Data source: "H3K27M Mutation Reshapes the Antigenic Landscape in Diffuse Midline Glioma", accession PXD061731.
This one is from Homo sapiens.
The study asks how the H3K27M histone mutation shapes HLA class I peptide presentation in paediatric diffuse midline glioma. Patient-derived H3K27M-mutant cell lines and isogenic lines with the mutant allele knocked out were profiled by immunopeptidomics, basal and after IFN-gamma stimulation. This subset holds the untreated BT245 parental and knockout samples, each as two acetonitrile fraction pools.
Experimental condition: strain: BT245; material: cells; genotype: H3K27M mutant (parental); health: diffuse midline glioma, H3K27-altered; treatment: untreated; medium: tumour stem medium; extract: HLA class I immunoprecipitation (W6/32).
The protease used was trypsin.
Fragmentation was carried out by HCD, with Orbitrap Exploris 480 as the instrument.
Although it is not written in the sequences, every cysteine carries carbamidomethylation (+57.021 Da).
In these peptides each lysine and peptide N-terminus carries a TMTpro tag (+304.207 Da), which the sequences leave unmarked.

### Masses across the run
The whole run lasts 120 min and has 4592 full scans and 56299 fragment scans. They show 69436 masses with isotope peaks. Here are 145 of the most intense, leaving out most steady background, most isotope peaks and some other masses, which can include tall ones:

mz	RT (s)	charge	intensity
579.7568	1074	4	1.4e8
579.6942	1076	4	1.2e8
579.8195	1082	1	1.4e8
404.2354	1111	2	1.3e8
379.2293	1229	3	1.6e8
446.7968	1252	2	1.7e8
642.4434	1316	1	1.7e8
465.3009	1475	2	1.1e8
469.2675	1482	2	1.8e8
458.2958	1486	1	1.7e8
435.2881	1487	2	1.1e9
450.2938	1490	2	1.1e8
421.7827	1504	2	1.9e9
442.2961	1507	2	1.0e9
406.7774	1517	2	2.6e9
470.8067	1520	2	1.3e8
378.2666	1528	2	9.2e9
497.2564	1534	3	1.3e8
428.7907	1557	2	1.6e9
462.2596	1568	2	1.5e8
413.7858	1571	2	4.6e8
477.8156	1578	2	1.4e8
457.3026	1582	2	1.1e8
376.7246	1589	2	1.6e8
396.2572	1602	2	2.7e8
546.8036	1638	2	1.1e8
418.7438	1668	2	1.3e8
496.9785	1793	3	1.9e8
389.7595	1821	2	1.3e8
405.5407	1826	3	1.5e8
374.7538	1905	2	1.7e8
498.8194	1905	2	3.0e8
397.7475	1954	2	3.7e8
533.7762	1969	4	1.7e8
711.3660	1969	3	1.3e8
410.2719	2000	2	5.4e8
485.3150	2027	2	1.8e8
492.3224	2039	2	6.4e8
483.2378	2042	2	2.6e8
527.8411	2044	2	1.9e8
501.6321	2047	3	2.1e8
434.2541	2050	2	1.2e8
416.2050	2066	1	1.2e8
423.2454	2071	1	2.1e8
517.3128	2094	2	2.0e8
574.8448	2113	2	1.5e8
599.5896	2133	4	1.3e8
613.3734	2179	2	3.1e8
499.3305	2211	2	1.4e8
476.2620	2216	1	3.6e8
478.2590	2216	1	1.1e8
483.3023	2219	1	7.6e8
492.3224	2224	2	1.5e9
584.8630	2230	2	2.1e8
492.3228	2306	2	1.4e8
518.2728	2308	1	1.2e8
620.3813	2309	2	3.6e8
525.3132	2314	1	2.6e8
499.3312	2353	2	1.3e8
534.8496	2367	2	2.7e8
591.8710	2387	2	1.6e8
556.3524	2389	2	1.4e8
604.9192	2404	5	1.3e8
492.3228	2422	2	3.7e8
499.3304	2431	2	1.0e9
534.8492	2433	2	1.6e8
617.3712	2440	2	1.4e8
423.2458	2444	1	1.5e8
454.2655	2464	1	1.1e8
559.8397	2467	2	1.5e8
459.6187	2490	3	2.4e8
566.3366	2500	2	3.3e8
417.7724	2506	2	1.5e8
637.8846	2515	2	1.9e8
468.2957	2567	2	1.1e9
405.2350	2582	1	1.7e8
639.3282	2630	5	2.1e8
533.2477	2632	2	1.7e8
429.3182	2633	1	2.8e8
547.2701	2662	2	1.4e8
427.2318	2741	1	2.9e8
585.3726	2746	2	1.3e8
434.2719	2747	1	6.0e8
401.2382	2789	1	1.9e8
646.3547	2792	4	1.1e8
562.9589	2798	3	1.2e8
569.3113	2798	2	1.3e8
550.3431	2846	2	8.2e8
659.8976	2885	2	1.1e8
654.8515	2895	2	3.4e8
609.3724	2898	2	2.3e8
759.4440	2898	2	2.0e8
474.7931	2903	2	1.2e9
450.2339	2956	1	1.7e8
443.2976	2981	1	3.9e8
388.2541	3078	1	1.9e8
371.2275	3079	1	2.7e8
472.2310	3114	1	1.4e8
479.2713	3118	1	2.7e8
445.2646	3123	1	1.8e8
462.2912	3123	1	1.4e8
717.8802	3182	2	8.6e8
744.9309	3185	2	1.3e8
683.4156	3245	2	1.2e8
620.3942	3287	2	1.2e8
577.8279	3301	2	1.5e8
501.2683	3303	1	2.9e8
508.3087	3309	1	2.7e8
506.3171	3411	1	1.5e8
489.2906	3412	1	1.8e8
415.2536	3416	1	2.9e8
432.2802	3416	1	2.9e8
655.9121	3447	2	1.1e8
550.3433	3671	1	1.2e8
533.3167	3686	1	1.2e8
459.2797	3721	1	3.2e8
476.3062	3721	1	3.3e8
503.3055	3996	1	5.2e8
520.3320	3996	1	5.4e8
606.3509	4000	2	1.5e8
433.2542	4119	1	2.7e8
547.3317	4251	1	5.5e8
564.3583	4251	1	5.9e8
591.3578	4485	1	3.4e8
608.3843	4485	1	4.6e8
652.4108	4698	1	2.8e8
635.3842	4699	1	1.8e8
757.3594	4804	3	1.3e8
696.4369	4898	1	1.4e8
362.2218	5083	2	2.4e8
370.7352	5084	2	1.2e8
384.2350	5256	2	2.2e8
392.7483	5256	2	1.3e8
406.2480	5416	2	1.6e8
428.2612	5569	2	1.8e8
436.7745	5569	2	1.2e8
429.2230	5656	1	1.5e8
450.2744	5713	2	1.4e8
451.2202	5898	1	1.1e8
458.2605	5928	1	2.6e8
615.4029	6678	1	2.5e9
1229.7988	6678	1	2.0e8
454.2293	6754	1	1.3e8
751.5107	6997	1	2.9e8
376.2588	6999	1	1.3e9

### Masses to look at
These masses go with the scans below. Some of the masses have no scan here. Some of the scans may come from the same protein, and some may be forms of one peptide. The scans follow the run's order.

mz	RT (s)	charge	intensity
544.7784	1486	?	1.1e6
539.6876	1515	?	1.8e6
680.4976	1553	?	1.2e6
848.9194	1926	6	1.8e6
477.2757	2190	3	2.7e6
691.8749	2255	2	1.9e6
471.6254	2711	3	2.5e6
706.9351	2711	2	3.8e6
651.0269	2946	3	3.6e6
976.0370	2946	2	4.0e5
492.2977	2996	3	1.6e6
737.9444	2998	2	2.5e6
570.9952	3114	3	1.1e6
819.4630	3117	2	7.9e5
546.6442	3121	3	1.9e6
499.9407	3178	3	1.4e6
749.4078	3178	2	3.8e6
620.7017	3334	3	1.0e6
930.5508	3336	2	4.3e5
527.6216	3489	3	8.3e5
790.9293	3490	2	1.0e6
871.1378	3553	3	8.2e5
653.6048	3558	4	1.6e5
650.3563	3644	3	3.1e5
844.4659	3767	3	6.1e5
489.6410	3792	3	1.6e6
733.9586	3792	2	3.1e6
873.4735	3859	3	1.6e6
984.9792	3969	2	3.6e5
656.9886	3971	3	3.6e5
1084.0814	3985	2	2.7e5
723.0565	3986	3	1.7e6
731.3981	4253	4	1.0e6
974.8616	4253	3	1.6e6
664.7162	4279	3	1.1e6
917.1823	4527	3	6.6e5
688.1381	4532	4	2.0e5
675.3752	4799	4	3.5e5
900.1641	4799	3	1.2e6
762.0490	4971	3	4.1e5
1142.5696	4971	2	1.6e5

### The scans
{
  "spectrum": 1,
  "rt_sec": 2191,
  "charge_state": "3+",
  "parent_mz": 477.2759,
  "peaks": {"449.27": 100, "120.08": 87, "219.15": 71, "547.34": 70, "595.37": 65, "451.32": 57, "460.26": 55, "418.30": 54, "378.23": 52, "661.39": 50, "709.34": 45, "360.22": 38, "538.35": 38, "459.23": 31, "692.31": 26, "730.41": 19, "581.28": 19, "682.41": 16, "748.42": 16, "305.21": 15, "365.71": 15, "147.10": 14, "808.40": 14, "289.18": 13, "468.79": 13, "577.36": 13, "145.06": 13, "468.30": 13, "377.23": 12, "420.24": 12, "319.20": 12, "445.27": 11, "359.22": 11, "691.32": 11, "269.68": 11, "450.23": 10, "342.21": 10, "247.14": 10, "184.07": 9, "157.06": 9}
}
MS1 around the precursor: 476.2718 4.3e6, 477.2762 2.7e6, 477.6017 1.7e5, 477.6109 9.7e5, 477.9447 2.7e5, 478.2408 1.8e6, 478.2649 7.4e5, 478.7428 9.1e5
Candidates, best first:
- LENSSGSK (confidence 0.99)
Peak annotations: {"b2": 547.34, "y3": 595.37, "y1": 451.32, "b1": 418.30, "b3": 661.39, "y2": 538.35, "b4-H2O": 730.41, "y4": 682.41, "b4": 748.42, "tag ion": 305.21, "y3-H2O++": 289.18, "y3-H2O": 577.36, "y2++": 269.68}

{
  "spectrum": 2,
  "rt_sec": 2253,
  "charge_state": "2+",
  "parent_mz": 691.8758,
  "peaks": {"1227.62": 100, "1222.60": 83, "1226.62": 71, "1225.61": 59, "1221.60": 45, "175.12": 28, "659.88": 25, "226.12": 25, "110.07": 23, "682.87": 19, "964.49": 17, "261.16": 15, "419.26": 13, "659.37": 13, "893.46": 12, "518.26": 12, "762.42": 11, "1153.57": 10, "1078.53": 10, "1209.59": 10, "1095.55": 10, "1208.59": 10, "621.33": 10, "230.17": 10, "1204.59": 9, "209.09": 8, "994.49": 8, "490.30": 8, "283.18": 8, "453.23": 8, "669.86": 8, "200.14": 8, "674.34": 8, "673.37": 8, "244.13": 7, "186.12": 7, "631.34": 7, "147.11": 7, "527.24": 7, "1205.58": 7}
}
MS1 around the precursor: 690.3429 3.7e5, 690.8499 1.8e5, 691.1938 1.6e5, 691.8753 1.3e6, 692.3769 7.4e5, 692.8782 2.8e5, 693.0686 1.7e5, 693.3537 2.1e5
Candidates, best first:
- NAMGSASATIR (confidence 0.95)
Peak annotations: {"y1": 175.12, "precursor-H2O++": 682.87, "y10": 964.49, "b1": 419.26, "y9": 893.46, "y8": 762.42, "b9-NH3": 1078.53, "b9": 1095.55, "b3": 621.33, "b8": 994.49, "b2": 490.30}

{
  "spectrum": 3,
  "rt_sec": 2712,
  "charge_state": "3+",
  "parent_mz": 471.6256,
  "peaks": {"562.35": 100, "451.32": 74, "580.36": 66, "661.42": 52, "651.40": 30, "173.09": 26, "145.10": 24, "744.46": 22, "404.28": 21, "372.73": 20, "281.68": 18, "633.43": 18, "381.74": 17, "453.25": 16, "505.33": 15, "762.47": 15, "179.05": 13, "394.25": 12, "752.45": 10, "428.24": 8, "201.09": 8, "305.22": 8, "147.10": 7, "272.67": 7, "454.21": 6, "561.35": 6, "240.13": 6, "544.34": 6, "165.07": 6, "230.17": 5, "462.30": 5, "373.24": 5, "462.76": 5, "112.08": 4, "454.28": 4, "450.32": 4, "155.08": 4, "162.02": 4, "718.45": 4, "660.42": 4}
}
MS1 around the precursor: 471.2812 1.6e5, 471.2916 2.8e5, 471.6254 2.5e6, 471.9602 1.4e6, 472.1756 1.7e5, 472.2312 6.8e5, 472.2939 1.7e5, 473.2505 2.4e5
Candidates, best first:
- VTGVTAEK (confidence 0.99)
Peak annotations: {"b3": 562.35, "y1": 451.32, "y2": 580.36, "b4": 661.42, "y3": 651.40, "internal TA": 173.09, "internal TA-CO": 145.10, "b5-H2O": 744.46, "b1": 404.28, "y2-H2O++": 281.68, "a4": 633.43, "b2": 505.33, "b5": 762.47, "y4": 752.45, "internal AE": 201.09, "tag ion": 305.22, "b3-H2O": 544.34, "internal TA-H2O": 155.08}

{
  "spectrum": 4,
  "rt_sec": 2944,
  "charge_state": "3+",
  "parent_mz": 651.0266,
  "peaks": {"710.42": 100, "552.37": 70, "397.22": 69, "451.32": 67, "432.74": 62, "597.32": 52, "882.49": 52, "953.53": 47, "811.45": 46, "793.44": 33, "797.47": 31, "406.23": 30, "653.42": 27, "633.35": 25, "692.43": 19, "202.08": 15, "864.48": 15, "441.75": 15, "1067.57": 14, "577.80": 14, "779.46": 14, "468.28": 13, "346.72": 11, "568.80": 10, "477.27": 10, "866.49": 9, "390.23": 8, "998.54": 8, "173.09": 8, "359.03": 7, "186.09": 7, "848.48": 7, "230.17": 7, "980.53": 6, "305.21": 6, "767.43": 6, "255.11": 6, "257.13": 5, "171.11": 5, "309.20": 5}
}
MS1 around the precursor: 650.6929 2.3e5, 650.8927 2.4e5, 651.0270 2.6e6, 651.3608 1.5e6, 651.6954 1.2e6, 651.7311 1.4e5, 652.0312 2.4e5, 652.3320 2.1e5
Candidates, best first:
- YEITAANSSGTTK (confidence 0.99)
Peak annotations: {"y2": 552.37, "y1": 451.32, "b2": 597.32, "b5": 882.49, "b6": 953.53, "b4": 811.45, "b4-H2O": 793.44, "y5": 797.47, "y3": 653.42, "y4-H2O": 692.43, "internal NS": 202.08, "b5-H2O": 864.48, "b7": 1067.57, "y5-H2O": 779.46, "b1": 468.28, "y4-H2O++": 346.72, "y6-H2O": 866.49, "y5-H2O++": 390.23, "y7": 998.54, "internal TA": 173.09, "internal AN": 186.09, "y7-H2O": 980.53, "tag ion": 305.21, "internal AAN": 257.13}

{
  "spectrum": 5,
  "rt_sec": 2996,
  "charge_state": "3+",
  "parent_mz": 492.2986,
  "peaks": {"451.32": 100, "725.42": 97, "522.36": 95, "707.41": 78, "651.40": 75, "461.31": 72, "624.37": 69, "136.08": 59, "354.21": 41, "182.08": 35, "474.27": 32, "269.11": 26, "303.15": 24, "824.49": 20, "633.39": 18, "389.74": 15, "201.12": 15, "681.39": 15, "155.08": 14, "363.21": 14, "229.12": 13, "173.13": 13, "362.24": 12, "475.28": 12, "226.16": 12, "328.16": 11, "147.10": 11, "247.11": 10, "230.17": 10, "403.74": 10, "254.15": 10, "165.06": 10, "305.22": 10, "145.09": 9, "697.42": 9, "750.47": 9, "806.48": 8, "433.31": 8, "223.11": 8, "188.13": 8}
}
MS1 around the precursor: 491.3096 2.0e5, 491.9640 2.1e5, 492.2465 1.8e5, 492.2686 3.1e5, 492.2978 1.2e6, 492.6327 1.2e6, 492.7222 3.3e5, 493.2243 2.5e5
Candidates, best first:
- GVYTVEAK (confidence 0.99)
Peak annotations: {"y1": 451.32, "b4": 725.42, "y2": 522.36, "b4-H2O": 707.41, "y3": 651.40, "b2": 461.31, "b3": 624.37, "imm. Y": 136.08, "b5": 824.49, "y3-H2O": 633.39, "internal TV": 201.12, "internal VE": 229.12, "internal TV-CO": 173.13, "b1": 362.24, "y1++": 226.16, "tag ion": 305.22, "a4": 697.42, "y4": 750.47, "b5-H2O": 806.48, "a2": 433.31}

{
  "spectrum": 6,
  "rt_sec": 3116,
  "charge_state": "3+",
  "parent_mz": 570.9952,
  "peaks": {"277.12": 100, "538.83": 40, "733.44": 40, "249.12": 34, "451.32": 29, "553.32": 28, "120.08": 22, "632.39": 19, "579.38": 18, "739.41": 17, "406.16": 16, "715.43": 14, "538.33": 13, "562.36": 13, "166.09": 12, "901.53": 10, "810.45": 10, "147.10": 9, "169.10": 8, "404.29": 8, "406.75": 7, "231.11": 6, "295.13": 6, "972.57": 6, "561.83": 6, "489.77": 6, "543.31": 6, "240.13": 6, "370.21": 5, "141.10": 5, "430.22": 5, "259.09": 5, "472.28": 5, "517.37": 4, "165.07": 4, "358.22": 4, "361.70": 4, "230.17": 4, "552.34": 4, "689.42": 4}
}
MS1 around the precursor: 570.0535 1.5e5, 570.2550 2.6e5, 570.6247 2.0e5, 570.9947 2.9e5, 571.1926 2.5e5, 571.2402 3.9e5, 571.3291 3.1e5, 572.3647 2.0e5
Candidates, best first:
- VLDTPAACQK (confidence 0.99)
Peak annotations: {"b4": 733.44, "y1": 451.32, "b3": 632.39, "y2": 579.38, "y3": 739.41, "b4-H2O": 715.43, "y2-NH3": 562.36, "b6": 901.53, "y4": 810.45, "b1": 404.29, "b7": 972.57, "y6++": 489.77, "internal PAA": 240.13, "y3++": 370.21, "b2": 517.37, "y3-NH3++": 361.70}

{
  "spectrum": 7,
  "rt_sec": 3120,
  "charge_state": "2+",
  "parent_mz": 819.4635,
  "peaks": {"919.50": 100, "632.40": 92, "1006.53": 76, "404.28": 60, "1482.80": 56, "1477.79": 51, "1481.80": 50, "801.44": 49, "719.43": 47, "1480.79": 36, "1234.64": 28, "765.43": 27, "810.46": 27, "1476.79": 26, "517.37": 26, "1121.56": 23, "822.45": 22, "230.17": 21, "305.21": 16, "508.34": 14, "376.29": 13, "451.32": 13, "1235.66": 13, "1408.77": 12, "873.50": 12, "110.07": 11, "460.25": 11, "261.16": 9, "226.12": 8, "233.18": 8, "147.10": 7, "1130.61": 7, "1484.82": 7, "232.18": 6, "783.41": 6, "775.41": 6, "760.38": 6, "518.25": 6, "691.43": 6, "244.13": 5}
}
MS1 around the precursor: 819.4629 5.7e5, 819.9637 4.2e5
Candidates, best first:
- VLDSPGPCGK (confidence 0.99)
Peak annotations: {"y6": 919.50, "b3": 632.40, "y7": 1006.53, "b1": 404.28, "b4": 719.43, "y9": 1234.64, "y4": 765.43, "precursor-H2O++": 810.46, "b2": 517.37, "y8": 1121.56, "y5": 822.45, "tag ion": 305.21, "y2": 508.34, "a1": 376.29, "y1": 451.32, "y9 isotope": 1235.66, "b6": 873.50, "y6++": 460.25, "a4": 691.43}

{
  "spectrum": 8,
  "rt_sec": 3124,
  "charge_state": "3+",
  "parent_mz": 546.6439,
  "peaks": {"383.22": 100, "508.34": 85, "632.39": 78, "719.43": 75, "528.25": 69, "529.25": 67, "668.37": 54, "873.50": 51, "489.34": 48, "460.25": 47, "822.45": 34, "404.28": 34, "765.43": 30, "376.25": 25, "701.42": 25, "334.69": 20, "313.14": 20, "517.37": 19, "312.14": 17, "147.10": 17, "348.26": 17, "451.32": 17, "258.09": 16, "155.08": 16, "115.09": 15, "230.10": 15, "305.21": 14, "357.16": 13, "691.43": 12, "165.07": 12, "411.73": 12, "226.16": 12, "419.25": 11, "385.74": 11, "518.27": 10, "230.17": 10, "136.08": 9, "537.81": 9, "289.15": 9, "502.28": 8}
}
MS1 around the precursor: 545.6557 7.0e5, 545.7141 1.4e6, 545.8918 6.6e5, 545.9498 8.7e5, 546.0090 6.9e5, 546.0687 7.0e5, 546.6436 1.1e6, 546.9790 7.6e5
The same neutral mass as scan 7, in a different charge state and at about the same time. The peaks in common include that scan's b3, b4, b6, y1, y2, y4, y5 and y6++.
Candidates, best first:
- VLDSPGPCGK (confidence 0.99)
Peak annotations: {"y4++": 383.22, "y2": 508.34, "b3": 632.39, "b4": 719.43, "y3": 668.37, "b6": 873.50, "y6++": 460.25, "y5": 822.45, "b1": 404.28, "y4": 765.43, "b4-H2O": 701.42, "y3++": 334.69, "b2": 517.37, "y1": 451.32, "internal PC": 258.09, "internal PG": 155.08, "internal PC-CO": 230.10, "tag ion": 305.21, "a4": 691.43, "y5++": 411.73}

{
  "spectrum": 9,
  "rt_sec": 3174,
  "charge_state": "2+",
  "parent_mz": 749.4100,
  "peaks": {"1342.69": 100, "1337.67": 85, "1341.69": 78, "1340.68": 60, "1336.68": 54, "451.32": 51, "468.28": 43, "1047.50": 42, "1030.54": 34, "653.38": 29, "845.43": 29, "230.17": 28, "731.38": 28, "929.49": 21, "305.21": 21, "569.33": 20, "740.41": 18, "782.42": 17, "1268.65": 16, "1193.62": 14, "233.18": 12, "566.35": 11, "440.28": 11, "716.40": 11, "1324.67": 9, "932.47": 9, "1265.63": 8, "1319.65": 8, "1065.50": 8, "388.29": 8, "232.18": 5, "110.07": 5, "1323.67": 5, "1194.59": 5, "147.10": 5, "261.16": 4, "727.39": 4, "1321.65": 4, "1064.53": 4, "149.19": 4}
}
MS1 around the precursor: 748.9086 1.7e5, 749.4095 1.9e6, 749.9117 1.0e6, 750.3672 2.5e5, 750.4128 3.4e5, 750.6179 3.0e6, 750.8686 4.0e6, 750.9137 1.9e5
Candidates, best first:
- YTFESDK (confidence 0.99)
Peak annotations: {"y1": 451.32, "b1": 468.28, "b6": 1047.50, "y6": 1030.54, "y3": 653.38, "b4": 845.43, "y5": 929.49, "tag ion": 305.21, "b2": 569.33, "precursor-H2O++": 740.41, "y4": 782.42, "y2": 566.35, "a1": 440.28, "b3": 716.40, "b5": 932.47}

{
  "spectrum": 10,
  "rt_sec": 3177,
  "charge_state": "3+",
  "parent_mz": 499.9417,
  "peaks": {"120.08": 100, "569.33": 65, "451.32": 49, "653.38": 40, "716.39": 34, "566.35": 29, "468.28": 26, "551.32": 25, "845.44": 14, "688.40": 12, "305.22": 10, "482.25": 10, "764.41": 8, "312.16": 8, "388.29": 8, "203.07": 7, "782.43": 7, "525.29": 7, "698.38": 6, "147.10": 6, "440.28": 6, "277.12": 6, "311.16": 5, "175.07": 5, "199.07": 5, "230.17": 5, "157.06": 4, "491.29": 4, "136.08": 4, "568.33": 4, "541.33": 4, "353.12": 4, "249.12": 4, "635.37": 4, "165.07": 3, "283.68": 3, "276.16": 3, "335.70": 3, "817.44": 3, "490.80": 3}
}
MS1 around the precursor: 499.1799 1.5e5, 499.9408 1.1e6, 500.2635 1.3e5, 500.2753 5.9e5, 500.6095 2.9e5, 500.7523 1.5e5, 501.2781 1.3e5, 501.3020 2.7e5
Same neutral mass as scan 9, in a different charge state and at about the same time. The peaks in common include scan 9's b1, b2, b3, b4, y1, y2, y3 and y4.
Candidates, best first:
- YTFESDK (confidence 0.99)
Peak annotations: {"imm. F": 120.08, "b2": 569.33, "y1": 451.32, "y3": 653.38, "b3": 716.39, "y2": 566.35, "b1": 468.28, "b2-H2O": 551.32, "b4": 845.44, "a3": 688.40, "tag ion": 305.22, "y4-H2O": 764.41, "internal SD": 203.07, "y4": 782.43, "b3-H2O": 698.38, "a1": 440.28, "internal FE": 277.12, "internal SD-CO": 175.07, "imm. Y": 136.08, "a2": 541.33, "internal TF": 249.12, "y3-H2O": 635.37, "y2++": 283.68, "a4": 817.44}

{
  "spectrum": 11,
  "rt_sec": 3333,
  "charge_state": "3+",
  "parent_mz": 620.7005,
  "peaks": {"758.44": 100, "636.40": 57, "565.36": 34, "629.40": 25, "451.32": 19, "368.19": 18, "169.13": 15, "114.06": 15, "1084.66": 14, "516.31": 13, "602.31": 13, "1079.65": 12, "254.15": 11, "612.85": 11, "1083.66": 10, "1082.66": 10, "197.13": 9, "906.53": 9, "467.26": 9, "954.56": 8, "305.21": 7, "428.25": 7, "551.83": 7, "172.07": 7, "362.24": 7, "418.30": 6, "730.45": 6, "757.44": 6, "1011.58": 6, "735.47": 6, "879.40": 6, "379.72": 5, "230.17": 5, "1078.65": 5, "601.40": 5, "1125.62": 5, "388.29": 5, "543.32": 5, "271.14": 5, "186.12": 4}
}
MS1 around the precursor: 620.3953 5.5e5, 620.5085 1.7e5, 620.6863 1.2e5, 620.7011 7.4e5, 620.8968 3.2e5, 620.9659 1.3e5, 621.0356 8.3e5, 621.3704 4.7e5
Candidates, best first:
- GPGLEPVGNVANK (confidence 0.99)
Peak annotations: {"b5": 758.44, "y3": 636.40, "y2": 565.36, "b4": 629.40, "y1": 451.32, "internal PVGN": 368.19, "internal PV-CO": 169.13, "b3": 516.31, "internal PVG": 254.15, "internal PV": 197.13, "y6": 906.53, "internal PVGNV": 467.26, "b7": 954.56, "tag ion": 305.21, "y8++": 551.83, "internal GN": 172.07, "b1": 362.24, "a5": 730.45, "b8": 1011.58, "y4": 735.47, "a4": 601.40, "b9": 1125.62, "y8-NH3++": 543.32, "internal VGN": 271.14}

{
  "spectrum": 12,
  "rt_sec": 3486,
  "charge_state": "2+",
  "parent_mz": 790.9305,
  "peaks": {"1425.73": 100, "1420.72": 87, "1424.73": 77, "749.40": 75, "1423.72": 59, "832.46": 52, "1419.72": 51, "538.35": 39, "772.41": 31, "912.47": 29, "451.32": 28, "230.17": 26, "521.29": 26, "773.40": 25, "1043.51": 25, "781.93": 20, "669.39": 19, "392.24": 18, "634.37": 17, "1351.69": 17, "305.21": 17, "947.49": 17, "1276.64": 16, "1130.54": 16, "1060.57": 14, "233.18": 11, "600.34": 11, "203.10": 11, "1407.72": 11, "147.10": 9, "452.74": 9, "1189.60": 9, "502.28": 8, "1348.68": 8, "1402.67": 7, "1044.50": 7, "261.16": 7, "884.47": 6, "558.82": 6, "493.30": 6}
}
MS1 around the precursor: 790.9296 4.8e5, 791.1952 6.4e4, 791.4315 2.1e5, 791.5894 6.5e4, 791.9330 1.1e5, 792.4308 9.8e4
Candidates, best first:
- SELDFM(ox)SK (confidence 0.99)
Peak annotations: {"b4": 749.40, "y4": 832.46, "y2": 538.35, "y1": 451.32, "b2": 521.29, "b6": 1043.51, "precursor-H2O++": 781.93, "b1": 392.24, "b3": 634.37, "tag ion": 305.21, "y5": 947.49, "b7": 1130.54, "y6": 1060.57, "y7": 1189.60, "b6 isotope": 1044.50, "a2": 493.30}

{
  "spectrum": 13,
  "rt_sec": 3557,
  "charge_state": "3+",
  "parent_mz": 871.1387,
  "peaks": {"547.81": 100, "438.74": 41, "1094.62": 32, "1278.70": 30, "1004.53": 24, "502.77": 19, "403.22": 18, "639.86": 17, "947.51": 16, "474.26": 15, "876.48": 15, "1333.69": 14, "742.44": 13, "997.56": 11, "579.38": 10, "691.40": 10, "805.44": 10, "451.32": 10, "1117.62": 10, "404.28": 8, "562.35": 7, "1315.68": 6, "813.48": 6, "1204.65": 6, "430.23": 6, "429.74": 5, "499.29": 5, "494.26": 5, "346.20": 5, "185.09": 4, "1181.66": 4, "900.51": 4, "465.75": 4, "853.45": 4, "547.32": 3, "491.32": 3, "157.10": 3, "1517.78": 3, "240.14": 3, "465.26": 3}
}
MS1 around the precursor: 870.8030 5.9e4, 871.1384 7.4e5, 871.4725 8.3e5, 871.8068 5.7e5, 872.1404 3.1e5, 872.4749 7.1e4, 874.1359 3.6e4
Candidates, best first:
- VSAENAAGLSEPSPPSAYQK (confidence 0.99)
Peak annotations: {"y7++": 547.81, "y7": 1094.62, "y9": 1278.70, "b8": 1004.53, "y9++": 639.86, "b7": 947.51, "b6": 876.48, "b11": 1333.69, "y3": 742.44, "y6": 997.56, "y2": 579.38, "b4": 691.40, "b5": 805.44, "y1": 451.32, "b9": 1117.62, "b1": 404.28, "b3": 562.35, "b11-H2O": 1315.68, "y4": 813.48, "b10": 1204.65, "y6++": 499.29, "internal PS": 185.09, "y8": 1181.66, "y5": 900.51, "b2": 491.32, "internal PS-CO": 157.10, "b13": 1517.78}

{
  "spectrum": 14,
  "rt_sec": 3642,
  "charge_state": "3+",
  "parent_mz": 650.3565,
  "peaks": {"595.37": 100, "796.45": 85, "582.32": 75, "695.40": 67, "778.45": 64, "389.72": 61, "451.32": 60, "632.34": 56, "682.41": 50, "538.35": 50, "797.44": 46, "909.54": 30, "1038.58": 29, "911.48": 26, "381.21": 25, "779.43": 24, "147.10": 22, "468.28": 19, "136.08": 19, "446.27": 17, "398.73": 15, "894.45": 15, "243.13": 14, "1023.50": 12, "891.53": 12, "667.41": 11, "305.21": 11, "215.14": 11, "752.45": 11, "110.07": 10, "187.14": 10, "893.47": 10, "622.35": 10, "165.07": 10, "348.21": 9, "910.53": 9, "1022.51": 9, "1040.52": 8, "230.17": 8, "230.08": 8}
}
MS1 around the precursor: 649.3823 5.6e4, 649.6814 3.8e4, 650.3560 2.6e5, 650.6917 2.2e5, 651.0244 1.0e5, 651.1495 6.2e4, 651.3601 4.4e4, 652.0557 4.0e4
Candidates, best first:
- YNLTLENN(deam)SGSK (confidence 0.90)
Peak annotations: {"y3": 595.37, "b4": 796.45, "b2": 582.32, "b3": 695.40, "b4-H2O": 778.45, "y1": 451.32, "y4": 682.41, "y2": 538.35, "y5": 797.44, "b5": 909.54, "b6": 1038.58, "y6": 911.48, "b4-NH3": 779.43, "b1": 468.28, "imm. Y": 136.08, "y6-NH3": 894.45, "internal LE": 243.13, "y7-NH3": 1023.50, "b5-H2O": 891.53, "a3": 667.41, "tag ion": 305.21, "internal LT": 215.14, "internal LT-CO": 187.14, "y6-H2O": 893.47, "b5 isotope": 910.53, "y7-H2O": 1022.51, "y7": 1040.52, "internal NN(deam)": 230.08}

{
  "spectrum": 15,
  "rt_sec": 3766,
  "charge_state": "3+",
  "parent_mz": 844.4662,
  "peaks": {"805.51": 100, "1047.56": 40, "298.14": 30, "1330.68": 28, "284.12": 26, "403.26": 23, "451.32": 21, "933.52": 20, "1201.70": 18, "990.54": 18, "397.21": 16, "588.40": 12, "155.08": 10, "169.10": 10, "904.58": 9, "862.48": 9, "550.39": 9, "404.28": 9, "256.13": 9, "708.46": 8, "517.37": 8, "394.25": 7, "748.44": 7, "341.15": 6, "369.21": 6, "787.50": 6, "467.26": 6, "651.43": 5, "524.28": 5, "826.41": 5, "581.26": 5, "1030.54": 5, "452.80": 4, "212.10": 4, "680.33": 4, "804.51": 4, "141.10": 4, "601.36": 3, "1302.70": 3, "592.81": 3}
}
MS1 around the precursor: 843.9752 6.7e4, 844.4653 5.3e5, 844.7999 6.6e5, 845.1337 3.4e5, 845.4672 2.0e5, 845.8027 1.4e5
Candidates, best first:
- VLACNAGGPGEPAEVPGTVK (confidence 0.99)
Peak annotations: {"y5": 805.51, "b8": 1047.56, "internal EPA": 298.14, "b11": 1330.68, "internal PGE": 284.12, "y5++": 403.26, "y1": 451.32, "b6": 933.52, "y9": 1201.70, "b7": 990.54, "internal PAEV": 397.21, "b3": 588.40, "internal GP": 155.08, "internal PA": 169.10, "y6": 904.58, "b5": 862.48, "y2": 550.39, "b1": 404.28, "internal PGT": 256.13, "y4": 708.46, "b2": 517.37, "y5-H2O++": 394.25, "b4": 748.44, "internal GPGE": 341.15, "y5-H2O": 787.50, "y3": 651.43, "internal PGEPAE": 581.26, "b8-NH3": 1030.54, "y6++": 452.80, "internal GGP": 212.10, "internal PA-CO": 141.10, "y9++": 601.36, "a11": 1302.70}

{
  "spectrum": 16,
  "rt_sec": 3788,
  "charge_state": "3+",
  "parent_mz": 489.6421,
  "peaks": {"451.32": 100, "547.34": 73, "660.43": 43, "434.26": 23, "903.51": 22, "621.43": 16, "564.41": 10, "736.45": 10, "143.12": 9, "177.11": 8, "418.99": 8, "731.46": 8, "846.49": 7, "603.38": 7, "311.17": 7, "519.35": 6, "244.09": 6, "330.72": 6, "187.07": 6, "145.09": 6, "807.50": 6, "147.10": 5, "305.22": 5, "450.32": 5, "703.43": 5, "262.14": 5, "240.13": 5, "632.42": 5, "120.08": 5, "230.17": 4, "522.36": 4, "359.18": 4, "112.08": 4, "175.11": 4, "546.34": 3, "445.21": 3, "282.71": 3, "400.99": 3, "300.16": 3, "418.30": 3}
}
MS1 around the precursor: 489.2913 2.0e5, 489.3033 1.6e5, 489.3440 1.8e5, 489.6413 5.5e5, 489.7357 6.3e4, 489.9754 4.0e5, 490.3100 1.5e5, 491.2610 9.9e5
Candidates, best first:
- EIIADGLK (confidence 0.99)
Peak annotations: {"y1": 451.32, "b2": 547.34, "b3": 660.43, "b1": 434.26, "b6": 903.51, "y3": 621.43, "y2": 564.41, "y4": 736.45, "b4": 731.46, "b5": 846.49, "a2": 519.35, "internal ADG": 244.09, "internal AD": 187.07, "tag ion": 305.22, "y2++": 282.71, "internal IAD": 300.16}

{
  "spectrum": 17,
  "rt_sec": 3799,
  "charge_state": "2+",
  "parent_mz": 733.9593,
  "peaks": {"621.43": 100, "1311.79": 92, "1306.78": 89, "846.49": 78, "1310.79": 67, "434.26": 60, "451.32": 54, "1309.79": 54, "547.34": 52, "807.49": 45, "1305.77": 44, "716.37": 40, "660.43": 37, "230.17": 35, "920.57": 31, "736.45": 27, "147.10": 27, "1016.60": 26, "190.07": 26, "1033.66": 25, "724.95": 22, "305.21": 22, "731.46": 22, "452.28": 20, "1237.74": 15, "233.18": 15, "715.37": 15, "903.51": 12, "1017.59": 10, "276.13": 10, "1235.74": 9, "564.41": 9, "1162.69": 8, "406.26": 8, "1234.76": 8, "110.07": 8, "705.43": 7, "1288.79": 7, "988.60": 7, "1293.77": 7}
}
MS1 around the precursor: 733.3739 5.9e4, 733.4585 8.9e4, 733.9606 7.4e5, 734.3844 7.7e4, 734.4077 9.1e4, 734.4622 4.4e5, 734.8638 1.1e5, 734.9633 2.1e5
The same neutral mass as scan 16, in a different charge state and at about the same time. Recurring here: that scan's b3, b4, b5, b6, y1, y2, y3 and y4.
Candidates, best first:
- EIIADGLK (confidence 0.99)
Peak annotations: {"y3": 621.43, "b5": 846.49, "b1": 434.26, "y1": 451.32, "b2": 547.34, "y5": 807.49, "b3": 660.43, "y6": 920.57, "y4": 736.45, "b7": 1016.60, "y7": 1033.66, "precursor-H2O++": 724.95, "tag ion": 305.21, "b4": 731.46, "y6-NH3++": 452.28, "b6": 903.51, "b7 isotope": 1017.59, "y2": 564.41, "a1": 406.26, "a7": 988.60}

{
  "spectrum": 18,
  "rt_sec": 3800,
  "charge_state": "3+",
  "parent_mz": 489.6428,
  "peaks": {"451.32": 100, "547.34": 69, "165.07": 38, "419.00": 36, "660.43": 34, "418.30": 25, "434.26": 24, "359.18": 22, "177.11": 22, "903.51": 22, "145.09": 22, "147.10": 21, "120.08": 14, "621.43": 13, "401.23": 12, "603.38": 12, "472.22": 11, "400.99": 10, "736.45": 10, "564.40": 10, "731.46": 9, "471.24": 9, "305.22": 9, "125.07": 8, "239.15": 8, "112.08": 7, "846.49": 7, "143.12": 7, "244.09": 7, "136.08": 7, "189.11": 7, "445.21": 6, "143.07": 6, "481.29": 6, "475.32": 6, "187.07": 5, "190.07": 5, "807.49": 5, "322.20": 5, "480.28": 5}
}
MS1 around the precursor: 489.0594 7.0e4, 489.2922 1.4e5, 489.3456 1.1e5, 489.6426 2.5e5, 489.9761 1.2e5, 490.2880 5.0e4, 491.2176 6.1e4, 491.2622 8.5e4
Same precursor as scan 16 and at about the same time. Recurring here: that scan's b3, b4, b5, b6, y1, y2, y3 and y4.
Candidates, best first:
- EIIADGLK (confidence 0.99)
Peak annotations: {"y1": 451.32, "b2": 547.34, "b3": 660.43, "b1": 434.26, "b6": 903.51, "y3": 621.43, "y4": 736.45, "y2": 564.40, "b4": 731.46, "tag ion": 305.22, "b5": 846.49, "internal ADG": 244.09, "internal AD": 187.07, "y5": 807.49}

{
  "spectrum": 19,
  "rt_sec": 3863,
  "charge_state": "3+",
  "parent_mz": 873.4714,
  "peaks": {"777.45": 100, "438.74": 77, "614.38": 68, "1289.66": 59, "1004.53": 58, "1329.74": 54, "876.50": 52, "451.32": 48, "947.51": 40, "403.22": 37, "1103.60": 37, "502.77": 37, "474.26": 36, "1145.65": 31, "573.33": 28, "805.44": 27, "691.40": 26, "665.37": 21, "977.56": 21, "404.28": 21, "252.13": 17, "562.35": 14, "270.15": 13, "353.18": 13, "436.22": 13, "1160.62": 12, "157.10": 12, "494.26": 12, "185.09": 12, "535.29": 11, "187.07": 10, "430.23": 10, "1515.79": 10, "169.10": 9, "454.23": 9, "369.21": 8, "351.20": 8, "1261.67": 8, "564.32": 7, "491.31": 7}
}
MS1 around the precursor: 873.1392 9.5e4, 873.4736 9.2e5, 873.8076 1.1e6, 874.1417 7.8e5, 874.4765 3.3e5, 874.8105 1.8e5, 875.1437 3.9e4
Candidates, best first:
- VSAENAAGVGEPSPATVYYK (confidence 0.99)
Peak annotations: {"y3": 777.45, "y2": 614.38, "b11": 1289.66, "b8": 1004.53, "y9": 1329.74, "y1": 451.32, "b7": 947.51, "b9": 1103.60, "y7": 1145.65, "y7++": 573.33, "b5": 805.44, "b4": 691.40, "y9++": 665.37, "y5": 977.56, "b1": 404.28, "internal PAT-H2O": 252.13, "b3": 562.35, "internal PAT": 270.15, "internal PSPA": 353.18, "b10": 1160.62, "internal GV": 157.10, "internal PS": 185.09, "internal GE": 187.07, "y11": 1515.79, "internal PA": 169.10, "internal PSPAT": 454.23, "internal PATV": 369.21, "a11": 1261.67, "y7-H2O++": 564.32, "b2": 491.31}

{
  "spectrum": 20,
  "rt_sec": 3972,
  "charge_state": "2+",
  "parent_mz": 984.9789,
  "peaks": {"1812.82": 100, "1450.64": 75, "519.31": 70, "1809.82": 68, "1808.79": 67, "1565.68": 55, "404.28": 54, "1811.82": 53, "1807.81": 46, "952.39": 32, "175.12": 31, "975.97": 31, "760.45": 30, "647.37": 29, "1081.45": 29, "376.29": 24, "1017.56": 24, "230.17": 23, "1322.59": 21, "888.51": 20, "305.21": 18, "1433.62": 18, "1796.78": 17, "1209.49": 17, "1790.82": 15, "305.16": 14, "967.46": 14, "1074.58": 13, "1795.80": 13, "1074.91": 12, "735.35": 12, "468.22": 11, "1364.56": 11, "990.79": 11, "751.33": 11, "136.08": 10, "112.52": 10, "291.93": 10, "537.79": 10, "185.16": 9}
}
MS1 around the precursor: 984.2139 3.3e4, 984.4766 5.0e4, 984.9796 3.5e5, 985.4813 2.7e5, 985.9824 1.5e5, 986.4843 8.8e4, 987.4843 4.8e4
Candidates, best first:
- VDQLQEGCSYYFR (confidence 0.99)
Peak annotations: {"y11": 1450.64, "b2": 519.31, "y12": 1565.68, "b1": 404.28, "y7": 952.39, "y1": 175.12, "precursor-H2O++": 975.97, "b4": 760.45, "b3": 647.37, "y8": 1081.45, "a1": 376.29, "b6": 1017.56, "y10": 1322.59, "b5": 888.51, "tag ion": 305.21, "y11-NH3": 1433.62, "y9": 1209.49, "y2-NH3": 305.16, "b7": 1074.58, "y5": 735.35, "y3-NH3": 468.22, "imm. Y": 136.08}

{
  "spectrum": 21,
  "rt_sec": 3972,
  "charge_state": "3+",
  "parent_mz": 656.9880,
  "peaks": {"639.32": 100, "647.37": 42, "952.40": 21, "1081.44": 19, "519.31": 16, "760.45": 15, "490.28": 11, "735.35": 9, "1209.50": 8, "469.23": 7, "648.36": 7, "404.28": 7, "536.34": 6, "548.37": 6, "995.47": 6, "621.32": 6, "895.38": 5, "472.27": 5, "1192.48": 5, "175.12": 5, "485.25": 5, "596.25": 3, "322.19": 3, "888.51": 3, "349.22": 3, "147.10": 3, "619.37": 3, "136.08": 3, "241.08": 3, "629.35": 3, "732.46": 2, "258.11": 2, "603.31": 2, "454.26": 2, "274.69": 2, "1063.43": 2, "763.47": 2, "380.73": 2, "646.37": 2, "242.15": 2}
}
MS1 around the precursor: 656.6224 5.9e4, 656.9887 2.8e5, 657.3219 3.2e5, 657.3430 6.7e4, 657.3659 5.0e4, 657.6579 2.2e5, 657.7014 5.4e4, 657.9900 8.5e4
Same neutral mass as scan 20, in a different charge state and at about the same time. Shared peaks include that scan's b3, b4, b5, y1, y5, y7, y8 and y9.
Candidates, best first:
- VDQLQEGCSYYFR (confidence 0.99)
Peak annotations: {"b3": 647.37, "y7": 952.40, "y8": 1081.44, "b2": 519.31, "b4": 760.45, "y5": 735.35, "y9": 1209.50, "b1": 404.28, "y6": 895.38, "y9-NH3": 1192.48, "y1": 175.12, "y3": 485.25, "y9-H2O++": 596.25, "y2": 322.19, "b5": 888.51, "a3": 619.37, "imm. Y": 136.08, "b3-H2O": 629.35, "a4": 732.46, "internal QE": 258.11, "y8-H2O": 1063.43, "internal QL": 242.15}

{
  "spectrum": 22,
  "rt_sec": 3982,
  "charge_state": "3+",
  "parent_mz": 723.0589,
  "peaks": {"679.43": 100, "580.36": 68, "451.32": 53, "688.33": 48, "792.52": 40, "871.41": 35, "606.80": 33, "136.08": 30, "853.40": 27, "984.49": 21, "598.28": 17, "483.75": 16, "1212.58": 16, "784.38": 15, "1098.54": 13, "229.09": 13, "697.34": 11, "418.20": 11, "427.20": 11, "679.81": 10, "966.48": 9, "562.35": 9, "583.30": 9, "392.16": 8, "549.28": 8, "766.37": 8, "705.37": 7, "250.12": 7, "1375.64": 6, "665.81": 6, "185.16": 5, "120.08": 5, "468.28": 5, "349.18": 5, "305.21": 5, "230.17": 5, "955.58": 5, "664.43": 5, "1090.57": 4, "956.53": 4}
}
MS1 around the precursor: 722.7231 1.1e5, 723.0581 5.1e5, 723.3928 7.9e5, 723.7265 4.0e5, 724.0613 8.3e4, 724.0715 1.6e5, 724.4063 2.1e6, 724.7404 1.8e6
Candidates, best first:
- YDGGSSINNYIVEK (confidence 0.99)
Peak annotations: {"y3": 679.43, "y2": 580.36, "y1": 451.32, "y4": 792.52, "b6": 871.41, "imm. Y": 136.08, "b6-H2O": 853.40, "b7": 984.49, "b9": 1212.58, "b5": 784.38, "b8": 1098.54, "internal NN": 229.09, "b4": 697.34, "b7-H2O": 966.48, "y2-H2O": 562.35, "b2": 583.30, "internal NNY": 392.16, "b5-H2O": 766.37, "b10": 1375.64, "b1": 468.28, "tag ion": 305.21, "y5": 955.58}

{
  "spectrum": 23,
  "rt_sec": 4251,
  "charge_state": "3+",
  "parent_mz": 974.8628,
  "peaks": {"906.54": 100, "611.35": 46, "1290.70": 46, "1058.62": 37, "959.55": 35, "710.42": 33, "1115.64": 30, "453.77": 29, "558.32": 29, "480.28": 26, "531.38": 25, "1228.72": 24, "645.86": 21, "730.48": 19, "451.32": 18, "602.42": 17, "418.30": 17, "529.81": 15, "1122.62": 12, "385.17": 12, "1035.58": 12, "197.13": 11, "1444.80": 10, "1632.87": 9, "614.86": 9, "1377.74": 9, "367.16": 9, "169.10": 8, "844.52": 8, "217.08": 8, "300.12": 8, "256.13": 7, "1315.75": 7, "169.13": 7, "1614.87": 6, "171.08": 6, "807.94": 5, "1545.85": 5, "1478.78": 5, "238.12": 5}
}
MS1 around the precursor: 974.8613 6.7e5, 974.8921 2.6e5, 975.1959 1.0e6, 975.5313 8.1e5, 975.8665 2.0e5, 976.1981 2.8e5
Candidates, best first:
- IIAQNDVGLSETSPASEPVVCK (confidence 0.99)
Peak annotations: {"y5": 906.54, "y2": 611.35, "y9": 1290.70, "b7": 1058.62, "b6": 959.55, "y3": 710.42, "b8": 1115.64, "y5++": 453.77, "b2": 531.38, "b9": 1228.72, "y9++": 645.86, "b4": 730.48, "y1": 451.32, "b3": 602.42, "b1": 418.30, "y7": 1122.62, "internal PASE": 385.17, "y6": 1035.58, "internal PV": 197.13, "b11": 1444.80, "b13": 1632.87, "y10": 1377.74, "internal PA": 169.10, "b5": 844.52, "internal SE": 217.08, "internal SPA": 256.13, "b10": 1315.75, "internal PV-CO": 169.13, "b13-H2O": 1614.87, "b12": 1545.85, "y11": 1478.78, "internal SPA-H2O": 238.12}

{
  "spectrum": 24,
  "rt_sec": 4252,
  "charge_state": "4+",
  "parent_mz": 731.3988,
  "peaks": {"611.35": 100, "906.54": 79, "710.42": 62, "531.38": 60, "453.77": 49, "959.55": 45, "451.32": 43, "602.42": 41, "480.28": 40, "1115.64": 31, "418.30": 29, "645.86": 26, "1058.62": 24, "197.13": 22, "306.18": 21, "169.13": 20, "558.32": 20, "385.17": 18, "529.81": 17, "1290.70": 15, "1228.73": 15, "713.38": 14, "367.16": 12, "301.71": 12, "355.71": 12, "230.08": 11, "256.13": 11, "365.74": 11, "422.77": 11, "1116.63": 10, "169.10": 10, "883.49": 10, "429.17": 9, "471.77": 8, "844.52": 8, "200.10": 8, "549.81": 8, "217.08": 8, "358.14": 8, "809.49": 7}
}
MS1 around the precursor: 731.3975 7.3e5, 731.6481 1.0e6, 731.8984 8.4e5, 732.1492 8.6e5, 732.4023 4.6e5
Same neutral mass as scan 23, at another charge and at about the same time. Shared peaks include that scan's b9, y1, y2, y3, y5, y5++, y9 and y9++.
Candidates, best first:
- IIAQNDVGLSETSPASEPVVCK (confidence 0.99)
Peak annotations: {"y2": 611.35, "y5": 906.54, "y3": 710.42, "b2": 531.38, "y5++": 453.77, "b6": 959.55, "y1": 451.32, "b3": 602.42, "b8": 1115.64, "b1": 418.30, "y9++": 645.86, "b7": 1058.62, "internal PV": 197.13, "y2++": 306.18, "internal PV-CO": 169.13, "internal PASE": 385.17, "y9": 1290.70, "b9": 1228.73, "y3++": 355.71, "internal ND": 230.08, "internal SPA": 256.13, "b8 isotope": 1116.63, "internal PA": 169.10, "internal AQND": 429.17, "b5": 844.52, "internal AQ": 200.10, "internal SE": 217.08, "internal QND": 358.14, "y4": 809.49}

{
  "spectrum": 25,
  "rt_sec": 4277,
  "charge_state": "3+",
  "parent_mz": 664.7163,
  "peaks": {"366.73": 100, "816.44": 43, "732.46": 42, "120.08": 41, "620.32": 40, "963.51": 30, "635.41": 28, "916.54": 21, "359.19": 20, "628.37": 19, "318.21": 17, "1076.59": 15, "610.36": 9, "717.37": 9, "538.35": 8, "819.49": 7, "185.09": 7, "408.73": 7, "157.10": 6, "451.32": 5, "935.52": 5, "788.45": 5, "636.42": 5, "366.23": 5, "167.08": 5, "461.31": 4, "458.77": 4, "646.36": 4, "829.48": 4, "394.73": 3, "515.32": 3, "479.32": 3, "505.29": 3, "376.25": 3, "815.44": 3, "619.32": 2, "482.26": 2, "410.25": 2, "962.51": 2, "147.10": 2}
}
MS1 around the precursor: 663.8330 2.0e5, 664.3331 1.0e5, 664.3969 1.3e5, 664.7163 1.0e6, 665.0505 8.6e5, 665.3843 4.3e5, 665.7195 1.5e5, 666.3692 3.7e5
Candidates, best first:
- AEDPVFLPSPPSK (confidence 0.99)
Peak annotations: {"y4++": 366.73, "b5": 816.44, "y4": 732.46, "imm. F": 120.08, "b3": 620.32, "b6": 963.51, "y3": 635.41, "y6": 916.54, "y3++": 318.21, "b7": 1076.59, "b4": 717.37, "y2": 538.35, "y5": 819.49, "internal PS": 185.09, "internal PS-CO": 157.10, "y1": 451.32, "a6": 935.52, "a5": 788.45, "internal PS-H2O": 167.08, "y6++": 458.77, "y7++": 515.32, "b2": 505.29, "b1": 376.25, "y5++": 410.25}

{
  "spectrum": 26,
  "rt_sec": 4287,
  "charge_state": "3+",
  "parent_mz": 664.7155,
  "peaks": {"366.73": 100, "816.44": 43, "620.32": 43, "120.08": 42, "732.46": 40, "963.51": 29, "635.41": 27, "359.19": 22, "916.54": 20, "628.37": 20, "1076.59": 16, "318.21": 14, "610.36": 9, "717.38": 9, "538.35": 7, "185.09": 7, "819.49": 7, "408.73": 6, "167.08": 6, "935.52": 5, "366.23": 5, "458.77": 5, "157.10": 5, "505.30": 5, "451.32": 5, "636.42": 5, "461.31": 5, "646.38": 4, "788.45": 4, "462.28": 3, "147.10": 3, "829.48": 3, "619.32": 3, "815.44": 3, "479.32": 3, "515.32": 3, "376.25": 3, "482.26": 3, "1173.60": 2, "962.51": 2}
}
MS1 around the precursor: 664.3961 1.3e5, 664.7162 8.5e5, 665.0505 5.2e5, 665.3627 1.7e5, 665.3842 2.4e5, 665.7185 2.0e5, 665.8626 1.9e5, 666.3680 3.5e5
The same precursor as scan 25 and at about the same time. Shared peaks include scan 25's y3, y3++, y4, y4++, y5, y6, y6++ and y7++.
Candidates, best first:
- AEDPVFLPSPPSK (confidence 0.99)
Peak annotations: {"y4++": 366.73, "b5": 816.44, "b3": 620.32, "imm. F": 120.08, "y4": 732.46, "b6": 963.51, "y3": 635.41, "y6": 916.54, "b7": 1076.59, "y3++": 318.21, "b4": 717.38, "y2": 538.35, "internal PS": 185.09, "y5": 819.49, "internal PS-H2O": 167.08, "a6": 935.52, "y6++": 458.77, "internal PS-CO": 157.10, "b2": 505.30, "y1": 451.32, "a5": 788.45, "y7++": 515.32, "b1": 376.25}

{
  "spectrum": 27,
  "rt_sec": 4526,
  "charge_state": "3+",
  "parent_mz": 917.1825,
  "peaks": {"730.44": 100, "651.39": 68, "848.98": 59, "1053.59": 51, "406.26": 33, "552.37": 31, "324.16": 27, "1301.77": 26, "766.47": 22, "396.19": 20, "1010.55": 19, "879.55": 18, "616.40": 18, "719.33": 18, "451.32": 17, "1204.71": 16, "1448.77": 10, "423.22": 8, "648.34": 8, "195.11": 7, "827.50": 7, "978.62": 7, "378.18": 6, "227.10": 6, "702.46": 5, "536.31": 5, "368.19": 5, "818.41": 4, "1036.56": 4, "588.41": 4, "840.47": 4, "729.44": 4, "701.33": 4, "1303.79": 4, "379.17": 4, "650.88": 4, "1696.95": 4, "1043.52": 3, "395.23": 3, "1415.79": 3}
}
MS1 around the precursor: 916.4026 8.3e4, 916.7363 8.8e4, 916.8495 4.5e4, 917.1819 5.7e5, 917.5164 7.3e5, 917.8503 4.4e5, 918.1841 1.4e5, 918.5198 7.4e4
Candidates, best first:
- TPLNPPEPPSNPPEVLDVTK (confidence 0.99)
Peak annotations: {"b4": 730.44, "y9++": 651.39, "y13++": 848.98, "b7": 1053.59, "b1": 406.26, "y2": 552.37, "internal PPE": 324.16, "y9": 1301.77, "y4": 766.47, "internal PPSN": 396.19, "y16++": 1010.55, "y5": 879.55, "b3": 616.40, "y1": 451.32, "y8": 1204.71, "b11": 1448.77, "internal PPEV": 423.22, "internal PLNPPE": 648.34, "internal PP": 195.11, "b5": 827.50, "y6": 978.62, "internal PE": 227.10, "internal PPEVL": 536.31, "b7-NH3": 1036.56, "a3": 588.41, "y13": 1696.95}

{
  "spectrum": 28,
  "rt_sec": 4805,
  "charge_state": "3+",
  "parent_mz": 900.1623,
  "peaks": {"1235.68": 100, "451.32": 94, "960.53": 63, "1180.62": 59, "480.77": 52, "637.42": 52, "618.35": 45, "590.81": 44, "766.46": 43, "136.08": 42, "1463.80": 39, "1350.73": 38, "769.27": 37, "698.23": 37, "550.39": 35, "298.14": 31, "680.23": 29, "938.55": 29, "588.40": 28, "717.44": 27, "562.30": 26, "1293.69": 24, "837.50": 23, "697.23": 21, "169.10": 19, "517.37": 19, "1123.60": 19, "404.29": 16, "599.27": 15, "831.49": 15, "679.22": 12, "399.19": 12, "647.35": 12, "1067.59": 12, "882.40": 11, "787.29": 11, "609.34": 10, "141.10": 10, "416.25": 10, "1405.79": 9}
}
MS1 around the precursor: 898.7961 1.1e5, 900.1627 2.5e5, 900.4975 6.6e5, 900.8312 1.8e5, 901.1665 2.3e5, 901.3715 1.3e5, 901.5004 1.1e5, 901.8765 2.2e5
Candidates, best first:
- VLAENEYGIGLPAETAESVK (confidence 0.99)
Peak annotations: {"y9": 1235.68, "y1": 451.32, "b6": 960.53, "b8": 1180.62, "y3": 637.42, "y9++": 618.35, "y4": 766.46, "imm. Y": 136.08, "b11": 1463.80, "b10": 1350.73, "y2": 550.39, "internal PAE": 298.14, "y6": 938.55, "b3": 588.40, "b4": 717.44, "b9": 1293.69, "y5": 837.50, "internal PA": 169.10, "b2": 517.37, "b7": 1123.60, "b1": 404.29, "internal PAETAE": 599.27, "b5": 831.49, "internal PAET": 399.19, "y7": 1067.59, "y9-H2O++": 609.34, "internal PA-CO": 141.10, "y11": 1405.79}

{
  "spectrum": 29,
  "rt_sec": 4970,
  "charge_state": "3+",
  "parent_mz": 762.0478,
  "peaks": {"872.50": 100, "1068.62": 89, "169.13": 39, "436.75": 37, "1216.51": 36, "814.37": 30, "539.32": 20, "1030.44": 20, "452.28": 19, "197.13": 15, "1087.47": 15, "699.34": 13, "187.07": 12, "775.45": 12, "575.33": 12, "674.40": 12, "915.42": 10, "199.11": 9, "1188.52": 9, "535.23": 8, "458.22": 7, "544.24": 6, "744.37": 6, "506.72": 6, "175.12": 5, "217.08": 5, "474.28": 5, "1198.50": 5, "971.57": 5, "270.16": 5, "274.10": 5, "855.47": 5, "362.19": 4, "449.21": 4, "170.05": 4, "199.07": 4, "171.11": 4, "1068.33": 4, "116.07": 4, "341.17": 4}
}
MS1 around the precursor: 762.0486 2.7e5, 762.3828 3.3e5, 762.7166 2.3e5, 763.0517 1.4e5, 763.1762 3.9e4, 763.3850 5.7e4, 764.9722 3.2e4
Candidates, best first:
- FSCDTDGEPVPTVTWLR (confidence 0.99)
Peak annotations: {"y7": 872.50, "y9": 1068.62, "internal PV-CO": 169.13, "y7++": 436.75, "b8": 1216.51, "b4": 814.37, "b2": 539.32, "b6": 1030.44, "b1": 452.28, "internal PV": 197.13, "b7": 1087.47, "b3": 699.34, "internal GE": 187.07, "y6": 775.45, "y4": 575.33, "y5": 674.40, "b5": 915.42, "internal PT": 199.11, "a8": 1188.52, "y1": 175.12, "internal DT": 217.08, "y3": 474.28, "b8-H2O": 1198.50, "y8": 971.57, "internal TDG": 274.10, "y7-NH3": 855.47, "internal DT-H2O": 199.07, "internal PT-CO": 171.11}

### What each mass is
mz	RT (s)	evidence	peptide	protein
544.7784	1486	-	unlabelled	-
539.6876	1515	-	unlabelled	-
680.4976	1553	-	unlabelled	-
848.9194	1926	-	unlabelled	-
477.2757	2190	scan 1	LENSSGSK	TTN
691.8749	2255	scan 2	NAMGSASATIR	TTN
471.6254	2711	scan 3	VTGVTAEK	TTN
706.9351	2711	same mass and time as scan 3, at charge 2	VTGVTAEK	TTN
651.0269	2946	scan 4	YEITAANSSGTTK	TTN
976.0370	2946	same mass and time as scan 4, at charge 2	YEITAANSSGTTK	TTN
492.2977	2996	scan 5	GVYTVEAK	TTN
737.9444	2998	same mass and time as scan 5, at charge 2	GVYTVEAK	TTN
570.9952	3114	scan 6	VLDTPAACQK	TTN
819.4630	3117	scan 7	VLDSPGPCGK	TTN
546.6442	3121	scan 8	VLDSPGPCGK	TTN
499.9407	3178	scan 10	YTFESDK	TTN
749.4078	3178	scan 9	YTFESDK	TTN
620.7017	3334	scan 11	GPGLEPVGNVANK	FLNC
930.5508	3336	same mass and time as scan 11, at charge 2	GPGLEPVGNVANK	FLNC
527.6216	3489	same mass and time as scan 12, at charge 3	SELDFM(ox)SK	TTN
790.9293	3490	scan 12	SELDFM(ox)SK	TTN
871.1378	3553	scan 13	VSAENAAGLSEPSPPSAYQK	TTN
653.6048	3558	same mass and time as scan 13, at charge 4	VSAENAAGLSEPSPPSAYQK	TTN
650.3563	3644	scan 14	YNLTLENN(deam)SGSK	TTN
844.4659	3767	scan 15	VLACNAGGPGEPAEVPGTVK	TTN
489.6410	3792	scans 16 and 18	EIIADGLK	TTN
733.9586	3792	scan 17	EIIADGLK	TTN
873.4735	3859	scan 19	VSAENAAGVGEPSPATVYYK	TTN
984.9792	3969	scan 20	VDQLQEGCSYYFR	TTN
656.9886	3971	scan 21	VDQLQEGCSYYFR	TTN
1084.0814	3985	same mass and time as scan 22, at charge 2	YDGGSSINNYIVEK	TTN
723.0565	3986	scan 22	YDGGSSINNYIVEK	TTN
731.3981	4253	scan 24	IIAQNDVGLSETSPASEPVVCK	TTN
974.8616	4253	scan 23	IIAQNDVGLSETSPASEPVVCK	TTN
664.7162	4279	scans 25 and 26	AEDPVFLPSPPSK	TTN
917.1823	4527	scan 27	TPLNPPEPPSNPPEVLDVTK	TTN
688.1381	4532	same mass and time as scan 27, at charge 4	TPLNPPEPPSNPPEVLDVTK	TTN
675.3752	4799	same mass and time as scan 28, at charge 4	VLAENEYGIGLPAETAESVK	TTN
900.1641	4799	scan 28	VLAENEYGIGLPAETAESVK	TTN
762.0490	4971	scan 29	FSCDTDGEPVPTVTWLR	TTN
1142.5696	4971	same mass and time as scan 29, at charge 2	FSCDTDGEPVPTVTWLR	TTN

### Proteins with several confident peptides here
- Scans 1, 2, 3, 4, 5, 6, 7, 8, 9, 10, 12, 13, 14, 15, 16, 17, 18, 19, 20, 21, 22, 23, 24, 25, 26, 27, 28 and 29: 21 peptides of Titin (TTN, Q8WZ42). These scans cover residues 22939-22971, 23194-23207, 23738-23757, 24820-24839, 25024-25031, 25738-25745, 26103-26114, 27004-27016, 27474-27486, 27876-27886, 28289-28298, 28954-28961, 30064-30073, 31034-31053, 31251-31270, 31331-31352, 31894-31901, 32666-32672, 33147-33154 and 33507-33523 of its 34350 residues.